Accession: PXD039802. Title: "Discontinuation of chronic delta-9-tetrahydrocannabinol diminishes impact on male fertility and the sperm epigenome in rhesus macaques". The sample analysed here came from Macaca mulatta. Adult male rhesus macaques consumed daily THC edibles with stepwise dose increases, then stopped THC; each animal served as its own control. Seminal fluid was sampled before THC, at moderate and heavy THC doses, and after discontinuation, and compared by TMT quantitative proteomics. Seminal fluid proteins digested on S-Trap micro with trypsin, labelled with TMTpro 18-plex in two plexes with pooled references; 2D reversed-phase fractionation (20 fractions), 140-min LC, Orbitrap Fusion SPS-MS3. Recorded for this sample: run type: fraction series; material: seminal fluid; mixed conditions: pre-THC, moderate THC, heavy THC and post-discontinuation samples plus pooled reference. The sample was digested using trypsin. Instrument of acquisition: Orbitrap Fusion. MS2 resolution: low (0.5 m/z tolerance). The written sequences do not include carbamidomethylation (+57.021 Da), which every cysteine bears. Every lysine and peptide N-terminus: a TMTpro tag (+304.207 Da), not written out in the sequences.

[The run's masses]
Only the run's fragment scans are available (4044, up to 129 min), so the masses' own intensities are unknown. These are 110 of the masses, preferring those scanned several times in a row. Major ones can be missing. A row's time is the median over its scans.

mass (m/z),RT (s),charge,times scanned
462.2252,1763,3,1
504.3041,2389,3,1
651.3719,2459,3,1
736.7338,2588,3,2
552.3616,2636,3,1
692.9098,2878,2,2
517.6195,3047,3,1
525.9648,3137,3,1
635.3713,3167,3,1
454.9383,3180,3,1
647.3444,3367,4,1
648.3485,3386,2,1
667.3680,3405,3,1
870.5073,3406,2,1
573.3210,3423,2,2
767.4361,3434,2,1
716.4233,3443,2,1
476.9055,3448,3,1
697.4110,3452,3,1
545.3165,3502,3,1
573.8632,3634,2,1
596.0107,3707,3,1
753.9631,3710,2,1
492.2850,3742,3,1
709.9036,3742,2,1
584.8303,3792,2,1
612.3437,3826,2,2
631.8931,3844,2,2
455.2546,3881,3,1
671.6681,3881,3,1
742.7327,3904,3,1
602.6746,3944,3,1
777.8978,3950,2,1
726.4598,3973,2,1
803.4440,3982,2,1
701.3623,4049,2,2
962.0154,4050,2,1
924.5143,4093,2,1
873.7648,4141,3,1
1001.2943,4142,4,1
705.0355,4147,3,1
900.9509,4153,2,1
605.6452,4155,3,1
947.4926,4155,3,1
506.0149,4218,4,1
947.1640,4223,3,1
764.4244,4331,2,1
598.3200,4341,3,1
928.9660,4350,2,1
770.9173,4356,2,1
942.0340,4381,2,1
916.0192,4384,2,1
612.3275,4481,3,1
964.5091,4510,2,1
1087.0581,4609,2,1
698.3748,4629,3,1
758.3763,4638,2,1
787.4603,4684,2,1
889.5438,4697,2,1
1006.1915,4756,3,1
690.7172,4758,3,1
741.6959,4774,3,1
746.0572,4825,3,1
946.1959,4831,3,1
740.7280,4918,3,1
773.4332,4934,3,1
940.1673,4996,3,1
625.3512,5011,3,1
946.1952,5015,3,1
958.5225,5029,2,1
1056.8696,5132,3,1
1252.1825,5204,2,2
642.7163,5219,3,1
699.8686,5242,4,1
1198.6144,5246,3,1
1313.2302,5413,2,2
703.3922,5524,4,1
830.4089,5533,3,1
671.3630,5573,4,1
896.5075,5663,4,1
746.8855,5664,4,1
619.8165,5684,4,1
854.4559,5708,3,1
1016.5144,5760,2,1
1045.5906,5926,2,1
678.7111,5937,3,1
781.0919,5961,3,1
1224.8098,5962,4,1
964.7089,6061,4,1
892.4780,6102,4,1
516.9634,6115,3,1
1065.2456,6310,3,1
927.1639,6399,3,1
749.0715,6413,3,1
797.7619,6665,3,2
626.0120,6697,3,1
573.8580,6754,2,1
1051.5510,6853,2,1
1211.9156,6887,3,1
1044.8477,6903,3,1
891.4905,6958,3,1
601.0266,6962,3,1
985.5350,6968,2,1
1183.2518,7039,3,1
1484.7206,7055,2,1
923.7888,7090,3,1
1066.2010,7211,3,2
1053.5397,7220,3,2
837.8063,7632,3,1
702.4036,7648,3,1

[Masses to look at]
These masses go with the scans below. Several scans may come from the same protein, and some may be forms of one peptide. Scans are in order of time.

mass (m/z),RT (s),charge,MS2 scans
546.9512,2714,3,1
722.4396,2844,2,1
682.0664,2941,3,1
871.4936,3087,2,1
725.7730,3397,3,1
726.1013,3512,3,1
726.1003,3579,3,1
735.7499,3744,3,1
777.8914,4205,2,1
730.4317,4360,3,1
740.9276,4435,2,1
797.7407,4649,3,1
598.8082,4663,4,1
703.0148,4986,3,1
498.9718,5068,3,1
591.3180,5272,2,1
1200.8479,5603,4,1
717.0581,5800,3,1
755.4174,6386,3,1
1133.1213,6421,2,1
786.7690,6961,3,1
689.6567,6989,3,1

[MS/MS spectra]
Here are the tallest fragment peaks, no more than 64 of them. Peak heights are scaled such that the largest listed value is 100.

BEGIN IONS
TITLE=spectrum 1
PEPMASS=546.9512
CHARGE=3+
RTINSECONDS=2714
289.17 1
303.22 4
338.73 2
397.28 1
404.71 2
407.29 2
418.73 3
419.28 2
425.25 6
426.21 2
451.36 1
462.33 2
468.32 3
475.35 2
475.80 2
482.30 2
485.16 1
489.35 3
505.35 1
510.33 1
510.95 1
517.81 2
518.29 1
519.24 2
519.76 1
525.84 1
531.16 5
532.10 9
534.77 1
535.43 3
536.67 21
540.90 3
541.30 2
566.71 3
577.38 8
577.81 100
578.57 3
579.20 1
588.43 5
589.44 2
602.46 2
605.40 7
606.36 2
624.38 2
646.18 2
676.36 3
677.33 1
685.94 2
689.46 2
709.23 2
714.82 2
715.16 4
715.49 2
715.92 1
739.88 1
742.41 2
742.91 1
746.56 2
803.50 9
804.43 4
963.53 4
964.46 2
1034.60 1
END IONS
Marked peaks:
  489.35 y(4)
  803.50 y(8)
  963.53 y(9) +C
  468.32 b(1) +Y
  605.40 b(2) +H
  303.22 b(2) 2+
  676.36 b(3) +A
  418.73 b(4) 2+ +C
  606.36 b(2) isotope
  677.33 b(3) isotope
  804.43 y(8) isotope
  964.46 y(9) isotope
Best candidate: YHACGGSLLNSR (99%)
Source protein: Acrosin (ACR, F7G426)

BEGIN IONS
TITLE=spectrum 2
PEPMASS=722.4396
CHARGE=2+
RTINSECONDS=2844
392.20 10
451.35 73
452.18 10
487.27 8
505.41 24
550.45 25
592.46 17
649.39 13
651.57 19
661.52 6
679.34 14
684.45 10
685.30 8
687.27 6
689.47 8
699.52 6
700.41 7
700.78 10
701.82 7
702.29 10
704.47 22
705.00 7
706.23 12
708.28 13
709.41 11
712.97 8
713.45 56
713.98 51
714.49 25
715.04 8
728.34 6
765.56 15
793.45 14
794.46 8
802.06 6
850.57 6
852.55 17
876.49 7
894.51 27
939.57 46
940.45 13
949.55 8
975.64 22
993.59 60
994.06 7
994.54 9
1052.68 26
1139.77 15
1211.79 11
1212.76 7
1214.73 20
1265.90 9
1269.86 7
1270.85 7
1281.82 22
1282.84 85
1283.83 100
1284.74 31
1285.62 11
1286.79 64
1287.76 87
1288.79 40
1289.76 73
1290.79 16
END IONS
Marked peaks:
  451.35 y(1) +K
  550.45 y(2) +V
  651.57 y(3) +T
  765.56 y(4) +N
  852.55 y(5) +S
  939.57 y(6) +S
  1052.68 y(7) +L
  392.20 b(1) +S
  505.41 b(2) +L
  592.46 b(3) +S
  679.34 b(4) +S
  793.45 b(5) +N
  894.51 b(6) +T
  993.59 b(7) +V
  487.27 b(2)-H2O
  661.52 b(4)-H2O
  876.49 b(6)-H2O
  975.64 b(7)-H2O
  713.45 p-H2O 2+
  452.18 y(1) isotope
  794.46 b(5) isotope
  940.45 y(6) isotope
Best candidate: SLSSNTVK (99%)
Source protein: Carbonic anhydrase (CA6, F7GGG0)

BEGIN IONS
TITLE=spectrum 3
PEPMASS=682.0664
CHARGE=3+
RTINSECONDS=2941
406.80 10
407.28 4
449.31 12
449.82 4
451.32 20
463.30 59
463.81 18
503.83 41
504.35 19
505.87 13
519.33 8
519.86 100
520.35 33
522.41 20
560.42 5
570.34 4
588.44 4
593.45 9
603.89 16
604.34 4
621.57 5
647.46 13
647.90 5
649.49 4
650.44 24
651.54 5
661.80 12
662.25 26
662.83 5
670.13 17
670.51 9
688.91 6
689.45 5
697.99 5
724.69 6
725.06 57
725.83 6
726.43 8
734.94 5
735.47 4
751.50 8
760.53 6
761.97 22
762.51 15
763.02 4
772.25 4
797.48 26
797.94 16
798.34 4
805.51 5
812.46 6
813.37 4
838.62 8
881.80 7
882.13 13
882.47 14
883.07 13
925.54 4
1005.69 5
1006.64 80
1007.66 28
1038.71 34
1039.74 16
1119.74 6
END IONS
Marked peaks:
  451.32 y(1) +K
  522.41 y(2) +A
  593.45 y(3) +A
  650.44 y(4) +G
  751.50 y(5) +T
  838.62 y(6) +S
  1006.64 y(8) +PA
  503.83 y(8) 2+
  1119.74 y(9) +I
  560.42 y(9) 2+
  570.34 b(3) +GAH
  812.46 b(5) +QN
  406.80 b(5) 2+
  925.54 b(6) +I
  463.30 b(6) 2+
  1038.71 b(7) +I
  519.86 b(7) 2+
  603.89 b(9) 2+ +PA
  647.46 b(10) 2+ +S
  697.99 b(11) 2+ +T
  726.43 b(12) 2+ +G
  761.97 b(13) 2+ +A
  797.48 b(14) 2+ or y(13)-H2O 2+
  651.54 y(4) isotope
  1007.66 y(8) isotope
  1039.74 b(7) isotope
Best candidate: GAHQNIIPASTGAAK (99%)
Source protein: Glyceraldehyde-3-phosphate dehydrogenase (GAPDHS, F6Q1J4)

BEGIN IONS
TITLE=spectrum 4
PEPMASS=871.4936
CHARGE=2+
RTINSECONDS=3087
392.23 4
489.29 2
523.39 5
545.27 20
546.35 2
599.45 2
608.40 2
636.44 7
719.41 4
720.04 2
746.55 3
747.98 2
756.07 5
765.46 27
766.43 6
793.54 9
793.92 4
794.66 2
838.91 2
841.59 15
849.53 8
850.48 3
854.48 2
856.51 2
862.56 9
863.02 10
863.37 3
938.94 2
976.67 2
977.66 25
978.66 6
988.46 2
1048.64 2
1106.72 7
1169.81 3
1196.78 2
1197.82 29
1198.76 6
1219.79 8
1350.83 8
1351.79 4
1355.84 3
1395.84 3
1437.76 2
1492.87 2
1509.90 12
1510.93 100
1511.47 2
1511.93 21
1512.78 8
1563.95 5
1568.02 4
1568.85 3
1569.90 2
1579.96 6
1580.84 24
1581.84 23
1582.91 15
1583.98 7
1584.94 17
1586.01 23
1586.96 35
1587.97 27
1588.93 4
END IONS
Marked peaks:
  545.27 y(5)
  977.66 y(6) +K
  1106.72 y(7) +E
  1219.79 y(8) +L
  1350.83 y(9) +M
  392.23 b(1) +S
  523.39 b(2) +M
  636.44 b(3) +L
  765.46 b(4) +E
  1197.82 b(5) +K
  1395.84 b(7) +PT
  1510.93 b(8) +D
  1568.02 b(9) +G
  1492.87 b(8)-H2O
  608.40 a(3)
  1169.81 a(5)
  862.56 p-H2O 2+
  546.35 y(5) isotope
  766.43 b(4) isotope
  978.66 y(6) isotope
  1198.76 b(5) isotope
  1351.79 y(9) isotope
  1568.85 b(9) isotope
Best candidate: SMLEKPTDGR (99%)
Source protein: Angiotensin-converting enzyme (ACE, A0A1D5R9B8)

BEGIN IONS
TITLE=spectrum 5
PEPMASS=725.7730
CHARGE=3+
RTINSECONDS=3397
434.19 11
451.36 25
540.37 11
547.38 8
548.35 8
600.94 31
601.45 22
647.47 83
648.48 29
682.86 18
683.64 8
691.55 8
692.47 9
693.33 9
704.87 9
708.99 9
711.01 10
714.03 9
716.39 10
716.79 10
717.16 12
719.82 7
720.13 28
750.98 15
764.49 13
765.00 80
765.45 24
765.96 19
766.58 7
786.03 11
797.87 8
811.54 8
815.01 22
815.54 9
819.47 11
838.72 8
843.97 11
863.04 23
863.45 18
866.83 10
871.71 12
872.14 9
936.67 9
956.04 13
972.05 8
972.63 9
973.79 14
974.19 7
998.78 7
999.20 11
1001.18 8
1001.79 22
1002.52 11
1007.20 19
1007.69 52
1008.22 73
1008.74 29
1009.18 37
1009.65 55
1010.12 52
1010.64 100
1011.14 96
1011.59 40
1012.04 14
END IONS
Marked peaks:
  451.36 y(1) +K
  647.47 y(3) +PV
  682.86 y(7) 2+
  764.49 y(8) 2+ +Y
  815.01 y(9) 2+ +T
  871.71 y(10) 2+ +I
  434.19 b(1) +E
  547.38 b(2) +I
  811.54 b(4) +TY
  720.13 p-H2O 3+
Best candidate: EITYGNNKPVK (99%)
Source protein: Acrosin (ACR, F7G426)

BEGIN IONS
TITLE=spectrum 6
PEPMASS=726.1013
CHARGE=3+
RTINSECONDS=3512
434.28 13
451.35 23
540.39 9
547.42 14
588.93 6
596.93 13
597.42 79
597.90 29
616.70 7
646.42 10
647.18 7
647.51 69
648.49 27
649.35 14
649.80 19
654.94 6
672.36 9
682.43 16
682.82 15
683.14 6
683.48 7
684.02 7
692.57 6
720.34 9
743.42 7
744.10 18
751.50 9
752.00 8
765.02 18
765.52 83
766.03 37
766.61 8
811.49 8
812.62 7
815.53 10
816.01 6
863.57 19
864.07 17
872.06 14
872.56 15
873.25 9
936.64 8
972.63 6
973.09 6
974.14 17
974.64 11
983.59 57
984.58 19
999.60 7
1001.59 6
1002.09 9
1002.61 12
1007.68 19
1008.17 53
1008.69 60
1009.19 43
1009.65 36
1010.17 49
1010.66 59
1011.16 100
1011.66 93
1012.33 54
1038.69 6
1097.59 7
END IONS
Compared with scan 5, the neutral mass is about 0.98 Da heavier. The peaks in common include that scan's b(1), b(2), b(4), y(1), y(3) and y(10) 2+.
Marked peaks:
  451.35 y(1) +K
  647.51 y(3) +PV
  597.42 y(5) 2+ +NK
  654.94 y(6) 2+ +N[Deamidated]
  765.02 y(8) 2+ +YG
  815.53 y(9) 2+ +T
  872.06 y(10) 2+ +I
  434.28 b(1) +E
  547.42 b(2) +I
  811.49 b(4) +TY
  983.59 b(6) +GN[Deamidated]
  1097.59 b(7) +N
  540.39 b(7)-H2O 2+ or y(4) 2+
  720.34 p-H2O 3+
  984.58 b(6) isotope
Best candidate: EITYGN[Deamidated]NKPVK (80%); EITYGNN[Deamidated]KPVK (20%)
The site of the modification is ambiguous.
Source protein: Acrosin (ACR, F7G426)

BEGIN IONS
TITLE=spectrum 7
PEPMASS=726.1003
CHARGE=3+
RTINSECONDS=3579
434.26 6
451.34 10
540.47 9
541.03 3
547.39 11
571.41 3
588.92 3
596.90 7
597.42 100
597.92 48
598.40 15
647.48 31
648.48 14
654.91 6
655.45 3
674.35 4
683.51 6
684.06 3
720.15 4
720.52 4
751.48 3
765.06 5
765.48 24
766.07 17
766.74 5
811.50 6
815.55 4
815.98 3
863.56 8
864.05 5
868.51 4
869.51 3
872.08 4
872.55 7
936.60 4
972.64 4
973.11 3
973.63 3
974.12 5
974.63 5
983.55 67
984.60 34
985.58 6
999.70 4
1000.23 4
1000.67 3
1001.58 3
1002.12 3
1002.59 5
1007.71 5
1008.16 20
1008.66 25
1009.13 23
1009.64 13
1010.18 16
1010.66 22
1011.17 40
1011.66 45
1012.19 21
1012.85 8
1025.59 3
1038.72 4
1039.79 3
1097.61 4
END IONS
Compared with scan 5, this peptide measures about 0.98 Da heavier. Shared peaks include scan 5's b(1), b(2), b(4), y(1), y(3) and y(10) 2+.
Marked peaks:
  451.34 y(1) +K
  647.48 y(3) +PV
  597.42 y(5) 2+ +NK
  654.91 y(6) 2+ +N[Deamidated]
  683.51 y(7) 2+ +G
  765.06 y(8) 2+ +Y
  815.55 y(9) 2+ +T
  872.08 y(10) 2+ +I
  434.26 b(1) +E
  547.39 b(2) +I
  811.50 b(4) +TY
  868.51 b(5) +G
  983.55 b(6) +N[Deamidated]
  1097.61 b(7) +N
  540.47 b(7)-H2O 2+ or y(4) 2+
  984.60 b(6) isotope
Best candidate: EITYGN[Deamidated]NKPVK (85%); EITYGNN[Deamidated]KPVK (15%)
The site of the modification is ambiguous.
Source protein: Acrosin (ACR, F7G426)

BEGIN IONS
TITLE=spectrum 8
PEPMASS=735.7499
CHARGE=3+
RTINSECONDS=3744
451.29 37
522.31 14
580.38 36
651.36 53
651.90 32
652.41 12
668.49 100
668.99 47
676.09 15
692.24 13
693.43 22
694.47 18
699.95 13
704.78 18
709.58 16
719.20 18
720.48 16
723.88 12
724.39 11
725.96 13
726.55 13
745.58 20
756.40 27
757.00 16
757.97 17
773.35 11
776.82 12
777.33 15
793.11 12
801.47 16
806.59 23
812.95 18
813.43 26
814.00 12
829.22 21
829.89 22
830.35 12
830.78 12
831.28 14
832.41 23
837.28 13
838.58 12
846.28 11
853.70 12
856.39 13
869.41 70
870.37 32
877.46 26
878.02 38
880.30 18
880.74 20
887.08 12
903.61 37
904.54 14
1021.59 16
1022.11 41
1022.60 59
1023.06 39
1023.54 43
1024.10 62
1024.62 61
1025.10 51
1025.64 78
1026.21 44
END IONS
Marked peaks: nothing assigned
Best candidate: unassigned

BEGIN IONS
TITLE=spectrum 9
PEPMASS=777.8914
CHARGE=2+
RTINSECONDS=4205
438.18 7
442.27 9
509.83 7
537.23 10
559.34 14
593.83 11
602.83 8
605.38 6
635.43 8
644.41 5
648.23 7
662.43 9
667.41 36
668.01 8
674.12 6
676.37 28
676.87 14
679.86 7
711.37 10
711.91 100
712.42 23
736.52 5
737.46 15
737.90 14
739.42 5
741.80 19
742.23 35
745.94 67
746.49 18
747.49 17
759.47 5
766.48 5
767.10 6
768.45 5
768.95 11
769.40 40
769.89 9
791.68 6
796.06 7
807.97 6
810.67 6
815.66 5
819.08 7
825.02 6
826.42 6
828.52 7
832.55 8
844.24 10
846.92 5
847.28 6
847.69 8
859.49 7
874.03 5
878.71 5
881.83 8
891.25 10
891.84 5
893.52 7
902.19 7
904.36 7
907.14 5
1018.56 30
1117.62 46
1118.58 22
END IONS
Marked peaks:
  438.18 y(4)
  537.23 y(5) +V
  893.52 y(8) +IGW
  442.27 b(1) +H
  605.38 b(2) +Y
  662.43 b(3) +G
  832.55 b(5) +IG
  1018.56 b(6) +W
  1117.62 b(7) +V
  559.34 b(7) 2+
  676.37 b(9) 2+ +SM[Oxidation]
  711.91 b(10) 2+ +A
  644.41 b(3)-H2O
  768.95 p-H2O 2+
  1118.58 b(7) isotope
Best candidate: HYGIGWVSM[Oxidation]AN (99%)
Source protein: Peptidyl-prolyl cis-trans isomerase (PPIC, F7BC33)

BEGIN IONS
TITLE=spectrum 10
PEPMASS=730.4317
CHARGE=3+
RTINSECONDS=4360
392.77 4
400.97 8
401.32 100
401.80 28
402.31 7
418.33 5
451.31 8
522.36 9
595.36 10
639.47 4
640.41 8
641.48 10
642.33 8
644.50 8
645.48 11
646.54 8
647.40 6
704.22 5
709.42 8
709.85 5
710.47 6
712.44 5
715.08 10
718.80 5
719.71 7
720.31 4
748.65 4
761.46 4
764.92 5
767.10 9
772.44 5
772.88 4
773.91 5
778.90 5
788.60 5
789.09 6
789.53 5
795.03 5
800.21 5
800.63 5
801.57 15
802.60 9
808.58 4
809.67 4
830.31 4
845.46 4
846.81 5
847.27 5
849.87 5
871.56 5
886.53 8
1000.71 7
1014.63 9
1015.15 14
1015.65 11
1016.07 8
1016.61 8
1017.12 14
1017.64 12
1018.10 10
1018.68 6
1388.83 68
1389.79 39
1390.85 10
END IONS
Marked peaks:
  801.57 y(4)
  401.32 y(4) 2+
  595.36 y(8) 2+
  709.42 y(10) 2+ +VE
  886.53 y(13) 2+ +LIQ
  418.33 b(1) +L
  644.50 b(3) +LI
  772.44 b(4) +Q
  871.56 b(5) +V
  1000.71 b(6) +E
  1388.83 b(10)
  802.60 y(4) isotope
  1389.79 b(10) isotope
Best candidate: LLIQVEGSEDPPKR (99%)
Source protein: Vacuolar protein sorting 13 homolog A (VPS13A, A0A5F7ZZN0)

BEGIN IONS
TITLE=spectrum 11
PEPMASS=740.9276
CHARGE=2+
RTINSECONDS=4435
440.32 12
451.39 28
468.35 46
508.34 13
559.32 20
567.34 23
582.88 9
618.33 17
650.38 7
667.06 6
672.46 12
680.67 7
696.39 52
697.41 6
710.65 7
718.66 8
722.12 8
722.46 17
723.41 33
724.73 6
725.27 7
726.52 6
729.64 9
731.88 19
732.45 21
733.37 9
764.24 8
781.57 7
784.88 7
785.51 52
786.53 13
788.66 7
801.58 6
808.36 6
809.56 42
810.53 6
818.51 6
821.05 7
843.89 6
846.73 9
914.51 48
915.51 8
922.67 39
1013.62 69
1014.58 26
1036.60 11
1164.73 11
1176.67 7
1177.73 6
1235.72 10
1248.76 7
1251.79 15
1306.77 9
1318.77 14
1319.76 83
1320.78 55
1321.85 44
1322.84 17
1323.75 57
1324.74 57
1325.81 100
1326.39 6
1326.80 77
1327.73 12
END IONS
Marked peaks:
  559.32 y(5)
  672.46 y(6) +I
  785.51 y(7) +L
  914.51 y(8) +E
  1013.62 y(9) +V
  468.35 b(1) +Y
  567.34 b(2) +V
  696.39 b(3) +E
  809.56 b(4) +L
  922.67 b(5) +I
  1036.60 b(6) +N
  1164.73 b(7) +Q
  1235.72 b(8) +A
  1306.77 b(9) +A
  440.32 a(1)
  781.57 a(4)
  731.88 p-H2O 2+
  697.41 b(3) isotope
  786.53 y(7) isotope
  810.53 b(4) isotope
  915.51 y(8) isotope
  1014.58 y(9) isotope
Best candidate: YVELINQAAR (99%)
Source protein: Angiotensin-converting enzyme (ACE, A0A1D5R9B8)

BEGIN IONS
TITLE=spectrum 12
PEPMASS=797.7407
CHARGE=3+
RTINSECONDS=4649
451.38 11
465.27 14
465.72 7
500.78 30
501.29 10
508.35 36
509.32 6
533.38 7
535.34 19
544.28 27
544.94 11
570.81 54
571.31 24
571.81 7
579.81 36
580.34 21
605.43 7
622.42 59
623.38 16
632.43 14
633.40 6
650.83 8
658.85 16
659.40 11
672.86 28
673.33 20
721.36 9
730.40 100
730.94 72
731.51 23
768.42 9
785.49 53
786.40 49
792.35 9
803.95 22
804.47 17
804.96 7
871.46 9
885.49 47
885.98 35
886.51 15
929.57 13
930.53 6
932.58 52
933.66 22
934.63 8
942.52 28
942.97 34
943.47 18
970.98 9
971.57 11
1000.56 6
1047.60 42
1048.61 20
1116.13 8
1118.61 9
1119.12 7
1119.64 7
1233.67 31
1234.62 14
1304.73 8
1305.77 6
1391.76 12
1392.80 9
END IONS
Marked peaks:
  451.38 y(1) +K
  508.35 y(2) +G
  622.42 y(3) +N
  785.49 y(4) +Y
  932.58 y(5) +F
  1047.60 y(6) +D
  1233.67 y(7) +W
  1304.73 y(8) +A
  1391.76 y(9) +S
  533.38 b(2) +EV
  632.43 b(3) +V
  929.57 b(5) +CH
  465.27 b(5) 2+
  1000.56 b(6) +A
  500.78 b(6) 2+
  544.28 b(7) 2+ +S
  579.81 b(8) 2+ +A
  672.86 b(9) 2+ +W
  730.40 b(10) 2+ +D
  803.95 b(11) 2+ +F
  885.49 b(12) 2+ +Y
  942.52 b(13) 2+ +N
  605.43 y(3)-NH3
  768.42 y(4)-NH3
  871.46 y(12)-H2O 2+
  535.34 b(7)-H2O 2+
  570.81 b(8)-H2O 2+
  721.36 b(10)-H2O 2+
  509.32 y(2) isotope
  623.38 y(3) isotope
  633.40 b(3) isotope
  933.66 y(5) isotope
  1048.61 y(6) isotope
  1234.62 y(7) isotope
  1305.77 y(8) isotope
  1392.80 y(9) isotope
Best candidate: EVVCHASAWDFYNGK (99%)
Source protein: Angiotensin-converting enzyme (ACE, A0A1D5R9B8)

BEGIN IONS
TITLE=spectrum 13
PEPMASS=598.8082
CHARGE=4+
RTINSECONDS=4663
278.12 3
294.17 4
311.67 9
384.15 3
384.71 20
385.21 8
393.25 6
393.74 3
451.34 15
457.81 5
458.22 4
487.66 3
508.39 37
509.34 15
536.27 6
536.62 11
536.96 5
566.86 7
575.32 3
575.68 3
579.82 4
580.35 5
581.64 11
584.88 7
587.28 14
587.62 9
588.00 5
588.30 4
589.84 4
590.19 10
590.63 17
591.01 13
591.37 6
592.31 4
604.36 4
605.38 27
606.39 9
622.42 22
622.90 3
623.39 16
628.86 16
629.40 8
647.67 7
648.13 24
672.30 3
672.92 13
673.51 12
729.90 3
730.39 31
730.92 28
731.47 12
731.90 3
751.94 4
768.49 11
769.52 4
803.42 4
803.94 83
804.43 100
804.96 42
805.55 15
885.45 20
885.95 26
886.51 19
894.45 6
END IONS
Marked peaks:
  451.34 y(1) +K
  508.39 y(2) +G
  622.42 y(3) +N
  587.62 y(12) 3+
  579.82 b(8) 2+
  672.92 b(9) 2+ +W
  730.39 b(10) 2+ +D
  803.94 b(11) 2+ +F
  885.45 b(12) 2+ +Y
  605.38 y(3)-NH3
  768.49 y(4)-NH3
  509.34 y(2) isotope
  606.39 y(3)-NH3 isotope
  769.52 y(4)-NH3 isotope
Best candidate: EVVCHASAWDFYNGK at M+1 (98%)
Source protein: Angiotensin-converting enzyme (ACE, A0A1D5R9B8)

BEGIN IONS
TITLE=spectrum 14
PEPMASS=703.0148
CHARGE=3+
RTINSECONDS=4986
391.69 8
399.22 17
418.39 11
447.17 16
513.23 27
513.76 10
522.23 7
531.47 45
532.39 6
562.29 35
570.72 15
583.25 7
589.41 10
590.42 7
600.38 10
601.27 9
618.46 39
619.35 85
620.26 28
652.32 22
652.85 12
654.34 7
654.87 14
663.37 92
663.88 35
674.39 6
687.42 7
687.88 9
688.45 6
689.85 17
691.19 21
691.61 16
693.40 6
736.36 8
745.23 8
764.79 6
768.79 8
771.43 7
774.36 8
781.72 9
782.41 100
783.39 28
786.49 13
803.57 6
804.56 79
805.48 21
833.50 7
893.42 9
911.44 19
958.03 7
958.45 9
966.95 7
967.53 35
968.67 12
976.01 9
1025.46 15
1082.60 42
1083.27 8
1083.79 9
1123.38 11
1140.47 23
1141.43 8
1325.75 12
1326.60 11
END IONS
Marked peaks:
  399.22 y(3) +SHR
  562.29 y(4) +Y
  619.35 y(5) +G
  782.41 y(6) +Y
  391.69 y(6) 2+
  911.44 y(7) +E
  1025.46 y(8) +N
  513.23 y(8) 2+
  1140.47 y(9) +D
  570.72 y(9) 2+
  652.32 y(10) 2+ +Y
  418.39 b(1) +L
  531.47 b(2) +I
  618.46 b(3) +S
  804.56 b(4) +W
  967.53 b(5) +Y
  1082.60 b(6) +D
  1325.75 b(8) +NE
  663.37 b(8) 2+
  966.95 b(13) 2+
  893.42 y(7)-H2O
  600.38 b(3)-H2O
  786.49 b(4)-H2O
  654.34 b(8)-H2O 2+
  958.03 b(13)-H2O 2+
  745.23 b(9) 2+ or y(11) 2+
  532.39 b(2) isotope
  620.26 y(5) isotope
  783.39 y(6) isotope
  805.48 b(4) isotope
  968.67 b(5) isotope
  1141.43 y(9) isotope
  1326.60 b(8) isotope
Best candidate: LISWYDNEYGYSHR (99%)
Source protein: Glyceraldehyde-3-phosphate dehydrogenase (GAPDHS, F6Q1J4)

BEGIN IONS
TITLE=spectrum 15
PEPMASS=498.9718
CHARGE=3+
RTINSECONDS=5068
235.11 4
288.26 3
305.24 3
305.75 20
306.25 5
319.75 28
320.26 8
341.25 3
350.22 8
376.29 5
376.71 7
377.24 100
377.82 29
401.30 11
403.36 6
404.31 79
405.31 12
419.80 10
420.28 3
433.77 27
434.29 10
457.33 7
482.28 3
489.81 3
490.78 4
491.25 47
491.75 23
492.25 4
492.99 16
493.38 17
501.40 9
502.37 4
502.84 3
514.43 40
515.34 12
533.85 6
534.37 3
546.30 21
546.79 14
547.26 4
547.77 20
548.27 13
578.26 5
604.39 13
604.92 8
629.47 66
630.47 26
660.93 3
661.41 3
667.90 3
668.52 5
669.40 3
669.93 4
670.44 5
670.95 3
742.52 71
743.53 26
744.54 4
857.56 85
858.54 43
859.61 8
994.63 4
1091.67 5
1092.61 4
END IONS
Marked peaks:
  288.26 y(2) +LR
  401.30 y(3) +L
  514.43 y(4) +I
  629.47 y(5) +D
  742.52 y(6) +L
  857.56 y(7) +D
  994.63 y(8) +H
  1091.67 y(9) +P
  546.30 y(9) 2+
  404.31 b(1) +V
  501.40 b(2) +P
  319.75 b(3) 2+ +H
  377.24 b(4) 2+ +D
  433.77 b(5) 2+ +L
  491.25 b(6) 2+ +D
  547.77 b(7) 2+ +I
  604.39 b(8) 2+ +L
  660.93 b(9) 2+ +L
  306.25 y(5)-H2O 2+
  482.28 b(6)-H2O 2+
  376.29 a(1)
  493.38 p-H2O 3+
  405.31 b(1) isotope
  502.37 b(2) isotope
  515.34 y(4) isotope
  630.47 y(5) isotope
  743.53 y(6) isotope
  858.54 y(7) isotope
  1092.61 y(9) isotope
Best candidate: VPHDLDILLR (99%)
Source protein: Phospholipid transfer protein (PLTP, F6RAY8)

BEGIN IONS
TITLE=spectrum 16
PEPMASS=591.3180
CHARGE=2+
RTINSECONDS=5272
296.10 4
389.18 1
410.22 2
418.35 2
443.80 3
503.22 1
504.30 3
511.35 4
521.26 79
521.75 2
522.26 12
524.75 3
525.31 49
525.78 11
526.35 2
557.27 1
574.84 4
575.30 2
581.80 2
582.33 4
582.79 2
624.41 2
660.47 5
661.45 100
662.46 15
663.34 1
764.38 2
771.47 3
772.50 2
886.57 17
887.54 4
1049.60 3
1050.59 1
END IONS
Marked peaks:
  296.10 y(2) +YN
  521.26 y(4) +PQ
  764.38 y(6) +GW
  418.35 b(1) +L
  661.45 b(3) +GW
  886.57 b(5) +PQ
  1049.60 b(6) +Y
  504.30 y(4)-NH3
  582.33 p-H2O 2+
  662.46 b(3) isotope
  887.54 b(5) isotope
  1050.59 b(6) isotope
Best candidate: LGWPQYN (95%)
Source protein: Angiotensin-converting enzyme (ACE, A0A1D5R9B8)

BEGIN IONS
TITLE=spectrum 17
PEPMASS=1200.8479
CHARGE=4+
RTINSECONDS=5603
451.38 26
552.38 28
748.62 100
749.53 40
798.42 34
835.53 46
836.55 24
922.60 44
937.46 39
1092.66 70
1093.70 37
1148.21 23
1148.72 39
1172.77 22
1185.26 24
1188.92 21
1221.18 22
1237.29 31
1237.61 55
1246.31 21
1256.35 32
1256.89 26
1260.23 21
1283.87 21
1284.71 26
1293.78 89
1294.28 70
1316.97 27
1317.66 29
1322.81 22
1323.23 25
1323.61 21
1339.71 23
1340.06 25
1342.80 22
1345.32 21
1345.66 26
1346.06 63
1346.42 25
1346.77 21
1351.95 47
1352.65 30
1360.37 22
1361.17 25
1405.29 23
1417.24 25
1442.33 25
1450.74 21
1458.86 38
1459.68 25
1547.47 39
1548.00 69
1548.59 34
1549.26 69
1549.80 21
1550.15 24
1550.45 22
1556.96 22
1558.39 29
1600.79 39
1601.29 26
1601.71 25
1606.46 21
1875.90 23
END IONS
Marked peaks: nothing assigned
Best candidate: no peptide assigned

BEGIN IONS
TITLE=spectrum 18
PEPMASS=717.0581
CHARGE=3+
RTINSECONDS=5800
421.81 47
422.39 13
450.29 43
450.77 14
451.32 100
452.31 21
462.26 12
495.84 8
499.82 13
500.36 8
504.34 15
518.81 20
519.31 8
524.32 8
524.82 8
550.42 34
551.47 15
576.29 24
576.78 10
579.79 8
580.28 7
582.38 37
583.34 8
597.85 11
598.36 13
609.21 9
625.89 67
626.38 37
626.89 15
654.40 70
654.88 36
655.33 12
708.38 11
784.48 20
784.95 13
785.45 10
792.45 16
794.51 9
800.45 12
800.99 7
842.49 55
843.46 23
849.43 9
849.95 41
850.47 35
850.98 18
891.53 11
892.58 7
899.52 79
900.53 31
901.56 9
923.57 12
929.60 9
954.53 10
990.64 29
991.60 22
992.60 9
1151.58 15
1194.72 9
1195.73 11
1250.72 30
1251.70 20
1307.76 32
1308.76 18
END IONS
Marked peaks:
  451.32 y(1) +K
  582.38 y(2) +M
  842.49 y(4) +PY
  421.81 y(4) 2+
  899.52 y(5) +G
  450.29 y(5) 2+
  499.82 y(6) 2+ +V
  792.45 b(5)
  923.57 b(6) +M
  518.81 b(7) 2+ +L
  1151.58 b(8) +D
  576.29 b(8) 2+
  1250.72 b(9) +V
  625.89 b(9) 2+
  1307.76 b(10) +G
  654.40 b(10) 2+
  784.48 b(12) 2+ +PY
  849.95 b(13) 2+ +M
  452.31 y(1) isotope
  583.34 y(2) isotope
  843.46 y(4) isotope
  900.53 y(5) isotope
  1251.70 b(9) isotope
  1308.76 b(10) isotope
Best candidate: ETSGLMLDVGPYMK (99%)
Source protein: Phospholysine phosphohistidine inorganic pyrophosphate phosphatase (LHPP, A0A5F8AUX3)

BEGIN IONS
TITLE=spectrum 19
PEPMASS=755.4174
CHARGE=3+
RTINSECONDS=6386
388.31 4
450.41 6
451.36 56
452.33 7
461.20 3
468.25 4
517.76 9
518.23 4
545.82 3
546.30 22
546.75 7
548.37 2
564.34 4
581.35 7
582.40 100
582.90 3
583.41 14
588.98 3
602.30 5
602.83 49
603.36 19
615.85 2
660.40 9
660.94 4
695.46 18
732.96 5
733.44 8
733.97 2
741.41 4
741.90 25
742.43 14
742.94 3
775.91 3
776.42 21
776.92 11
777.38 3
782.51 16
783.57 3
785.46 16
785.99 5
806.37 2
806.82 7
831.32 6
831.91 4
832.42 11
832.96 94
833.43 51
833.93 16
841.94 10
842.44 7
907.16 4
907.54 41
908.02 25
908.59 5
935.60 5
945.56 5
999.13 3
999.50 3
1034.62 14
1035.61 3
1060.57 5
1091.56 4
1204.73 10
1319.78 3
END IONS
Marked peaks:
  451.36 y(1) +K
  582.40 y(2) +M
  695.46 y(3) +L
  782.51 y(4) +S
  945.56 y(5) +Y
  1060.57 y(6) +D
  615.85 y(8) 2+ +GI
  935.60 b(6)
  1034.62 b(7) +V
  517.76 b(7) 2+
  1091.56 b(8) +G
  546.30 b(8) 2+
  1204.73 b(9) +I
  602.83 b(9) 2+
  1319.78 b(10) +D
  660.40 b(10) 2+
  741.90 b(11) 2+ +Y
  785.46 b(12) 2+ +S
  841.94 b(13) 2+ +L
  907.54 b(14) 2+ +M
  564.34 y(2)-H2O
  732.96 b(11)-H2O 2+
  776.42 b(12)-H2O 2+
  832.96 b(13)-H2O 2+
  452.33 y(1) isotope
  783.57 y(4) isotope
  1035.61 b(7) isotope
Best candidate: SSVDELVGIDYSLMK (99%)
Source protein: Phospholipid transfer protein (PLTP, F6RAY8)

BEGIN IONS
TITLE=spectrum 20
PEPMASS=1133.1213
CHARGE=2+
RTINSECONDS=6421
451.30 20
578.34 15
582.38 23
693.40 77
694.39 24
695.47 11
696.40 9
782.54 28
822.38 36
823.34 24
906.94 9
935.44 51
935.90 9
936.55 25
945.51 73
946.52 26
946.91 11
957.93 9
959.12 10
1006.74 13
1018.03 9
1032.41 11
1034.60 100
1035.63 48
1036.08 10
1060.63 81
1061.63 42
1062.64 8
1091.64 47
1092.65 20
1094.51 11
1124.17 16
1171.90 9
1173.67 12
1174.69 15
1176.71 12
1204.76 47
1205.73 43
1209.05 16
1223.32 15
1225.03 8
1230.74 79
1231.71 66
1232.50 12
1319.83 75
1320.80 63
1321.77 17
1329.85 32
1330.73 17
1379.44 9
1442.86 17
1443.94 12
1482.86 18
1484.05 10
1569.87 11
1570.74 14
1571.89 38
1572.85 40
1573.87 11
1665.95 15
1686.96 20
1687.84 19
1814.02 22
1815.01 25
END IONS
Marked peaks:
  582.38 y(2) +MK
  695.47 y(3) +L
  782.54 y(4) +S
  945.51 y(5) +Y
  1060.63 y(6) +D
  1173.67 y(7) +I
  1230.74 y(8) +G
  1329.85 y(9) +V
  1442.86 y(10) +L
  1571.89 y(11) +E
  1686.96 y(12) +D
  578.34 b(3) +SSV
  693.40 b(4) +D
  822.38 b(5) +E
  935.44 b(6) +L
  1034.60 b(7) +V
  1091.64 b(8) +G
  1204.76 b(9) +I
  1319.83 b(10) +D
  1482.86 b(11) +Y
  1569.87 b(12) +S
  1814.02 b(14) +LM
  1176.71 a(9)
  451.30 a(2) or y(1)
  694.39 b(4) isotope
  823.34 b(5) isotope
  946.52 y(5) isotope
  1035.63 b(7) isotope
  1061.63 y(6) isotope
  1092.65 b(8) isotope
  1205.73 b(9) isotope
  1231.71 y(8) isotope
  1320.80 b(10) isotope
  1330.73 y(9) isotope
  1443.94 y(10) isotope
  1484.05 b(11) isotope
  1572.85 y(11) isotope
  1687.84 y(12) isotope
  1815.01 b(14) isotope
Best candidate: SSVDELVGIDYSLMK at M+1 (99%)
Source protein: Phospholipid transfer protein (PLTP, F6RAY8)

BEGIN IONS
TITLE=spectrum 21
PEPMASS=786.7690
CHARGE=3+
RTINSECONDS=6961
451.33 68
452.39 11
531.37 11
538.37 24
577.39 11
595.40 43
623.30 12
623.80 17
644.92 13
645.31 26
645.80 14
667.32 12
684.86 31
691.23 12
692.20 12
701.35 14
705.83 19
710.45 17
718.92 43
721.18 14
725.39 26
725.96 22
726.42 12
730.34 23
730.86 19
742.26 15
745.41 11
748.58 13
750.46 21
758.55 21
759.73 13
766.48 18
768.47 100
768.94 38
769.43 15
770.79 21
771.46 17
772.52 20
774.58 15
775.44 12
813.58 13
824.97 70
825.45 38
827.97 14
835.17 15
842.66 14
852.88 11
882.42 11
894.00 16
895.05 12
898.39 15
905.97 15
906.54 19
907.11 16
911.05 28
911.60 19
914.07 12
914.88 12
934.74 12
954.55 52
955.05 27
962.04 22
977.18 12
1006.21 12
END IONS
Marked peaks:
  451.33 y(1) +K
  538.37 y(2) +S
  595.40 y(3) +G
  710.45 y(4) +D
  645.31 b(9) 2+
  718.92 b(10) 2+ +F
  768.47 b(11) 2+ +V
  824.97 b(12) 2+ +I
  911.05 b(14) 2+ +DG
  954.55 b(15) 2+ +S
  667.32 a(3)
  452.39 y(1) isotope
Best candidate: CTEGPIDLVFVIDGSK (90%)
Source protein: Matrilin-2 (MATN2, A0A5F8A1W9)

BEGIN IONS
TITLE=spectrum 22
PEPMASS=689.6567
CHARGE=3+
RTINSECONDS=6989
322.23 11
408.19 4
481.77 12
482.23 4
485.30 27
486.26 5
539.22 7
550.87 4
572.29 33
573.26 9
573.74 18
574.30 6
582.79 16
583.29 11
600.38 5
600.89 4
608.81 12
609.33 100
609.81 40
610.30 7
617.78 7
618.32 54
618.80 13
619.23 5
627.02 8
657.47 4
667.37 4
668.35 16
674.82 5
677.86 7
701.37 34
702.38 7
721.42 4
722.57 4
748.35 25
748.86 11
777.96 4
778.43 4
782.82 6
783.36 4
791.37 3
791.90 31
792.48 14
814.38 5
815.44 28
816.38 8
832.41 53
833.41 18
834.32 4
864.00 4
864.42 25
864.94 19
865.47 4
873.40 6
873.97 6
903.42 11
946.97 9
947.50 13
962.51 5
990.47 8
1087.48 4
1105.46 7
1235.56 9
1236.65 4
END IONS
Marked peaks:
  322.23 y(2) +FR
  485.30 y(3) +Y
  572.29 y(4) +S
  701.37 y(5) +E
  832.41 y(6) +M
  903.42 y(7) +A
  990.47 y(8) +S
  1105.46 y(9) +D
  627.02 y(10) 2+ +F
  668.35 b(3) +SEF
  815.44 b(4) +F
  962.51 b(5) +F
  481.77 b(5) 2+
  582.79 b(7) 2+ +DS
  618.32 b(8) 2+ +A
  748.35 b(10) 2+ +ME
  791.90 b(11) 2+ +S
  873.40 b(12) 2+ +Y
  946.97 b(13) 2+ +F
  814.38 y(6)-H2O
  1087.48 y(9)-H2O
  573.74 b(7)-H2O 2+
  609.33 b(8)-H2O 2+
  674.82 b(9)-H2O 2+
  864.42 b(12)-H2O 2+
  1235.56 b(8) or y(10)-NH3
  486.26 y(3) isotope
  573.26 y(4) isotope
  702.38 y(5) isotope
  816.38 b(4) isotope
  833.41 y(6) isotope
Best candidate: SEFFFDSAMESYFR (99%)
Source protein: Phospholipid transfer protein (PLTP, F6RAY8)

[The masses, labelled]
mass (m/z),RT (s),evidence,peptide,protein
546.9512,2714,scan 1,YHACGGSLLNSR,ACR
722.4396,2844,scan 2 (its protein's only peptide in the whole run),SLSSNTVK,CA6 (rests on one peptide)
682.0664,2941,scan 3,GAHQNIIPASTGAAK,GAPDHS
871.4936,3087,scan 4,SMLEKPTDGR,ACE
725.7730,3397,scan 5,EITYGNNKPVK,ACR
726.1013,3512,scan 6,EITYGN[Deamidated]NKPVK (site uncertain),ACR
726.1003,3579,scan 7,EITYGN[Deamidated]NKPVK (site uncertain),ACR
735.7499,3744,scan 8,unlabelled,-
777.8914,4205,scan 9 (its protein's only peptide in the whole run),HYGIGWVSM[Oxidation]AN,PPIC (rests on one peptide)
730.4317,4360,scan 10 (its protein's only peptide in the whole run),LLIQVEGSEDPPKR,VPS13A (rests on one peptide)
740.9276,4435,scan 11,YVELINQAAR,ACE
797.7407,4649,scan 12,EVVCHASAWDFYNGK,ACE
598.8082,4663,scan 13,EVVCHASAWDFYNGK at M+1,ACE
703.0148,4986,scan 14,LISWYDNEYGYSHR,GAPDHS
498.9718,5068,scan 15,VPHDLDILLR,PLTP
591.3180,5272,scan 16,LGWPQYN,ACE
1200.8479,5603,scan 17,unlabelled,-
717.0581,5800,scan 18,ETSGLMLDVGPYMK,LHPP
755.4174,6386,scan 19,SSVDELVGIDYSLMK,PLTP
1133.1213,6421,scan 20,SSVDELVGIDYSLMK at M+1,PLTP
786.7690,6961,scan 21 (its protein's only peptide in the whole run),CTEGPIDLVFVIDGSK,MATN2 (rests on one peptide)
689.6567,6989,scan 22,SEFFFDSAMESYFR,PLTP

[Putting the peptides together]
- Scans 1, 5, 6 and 7: 2 peptides of Acrosin (ACR, F7G426). These scans cover residues 70-81 and 107-117 of its 419 residues.
- Scans 3 and 14: 2 peptides of Glyceraldehyde-3-phosphate dehydrogenase (GAPDHS, F6Q1J4). These scans cover residues 274-288 and 383-396 of its 409 residues.
- Scans 4, 11, 12, 13 and 16: 4 peptides of Angiotensin-converting enzyme (ACE, A0A1D5R9B8). These scans cover residues 806-815, 945-969 and 1220-1226 of its 1307 residues.
- Scans 15, 19, 20 and 22: 3 peptides of Phospholipid transfer protein (PLTP, F6RAY8). These scans cover residues 227-241, 289-302 and 315-324 of its 516 residues.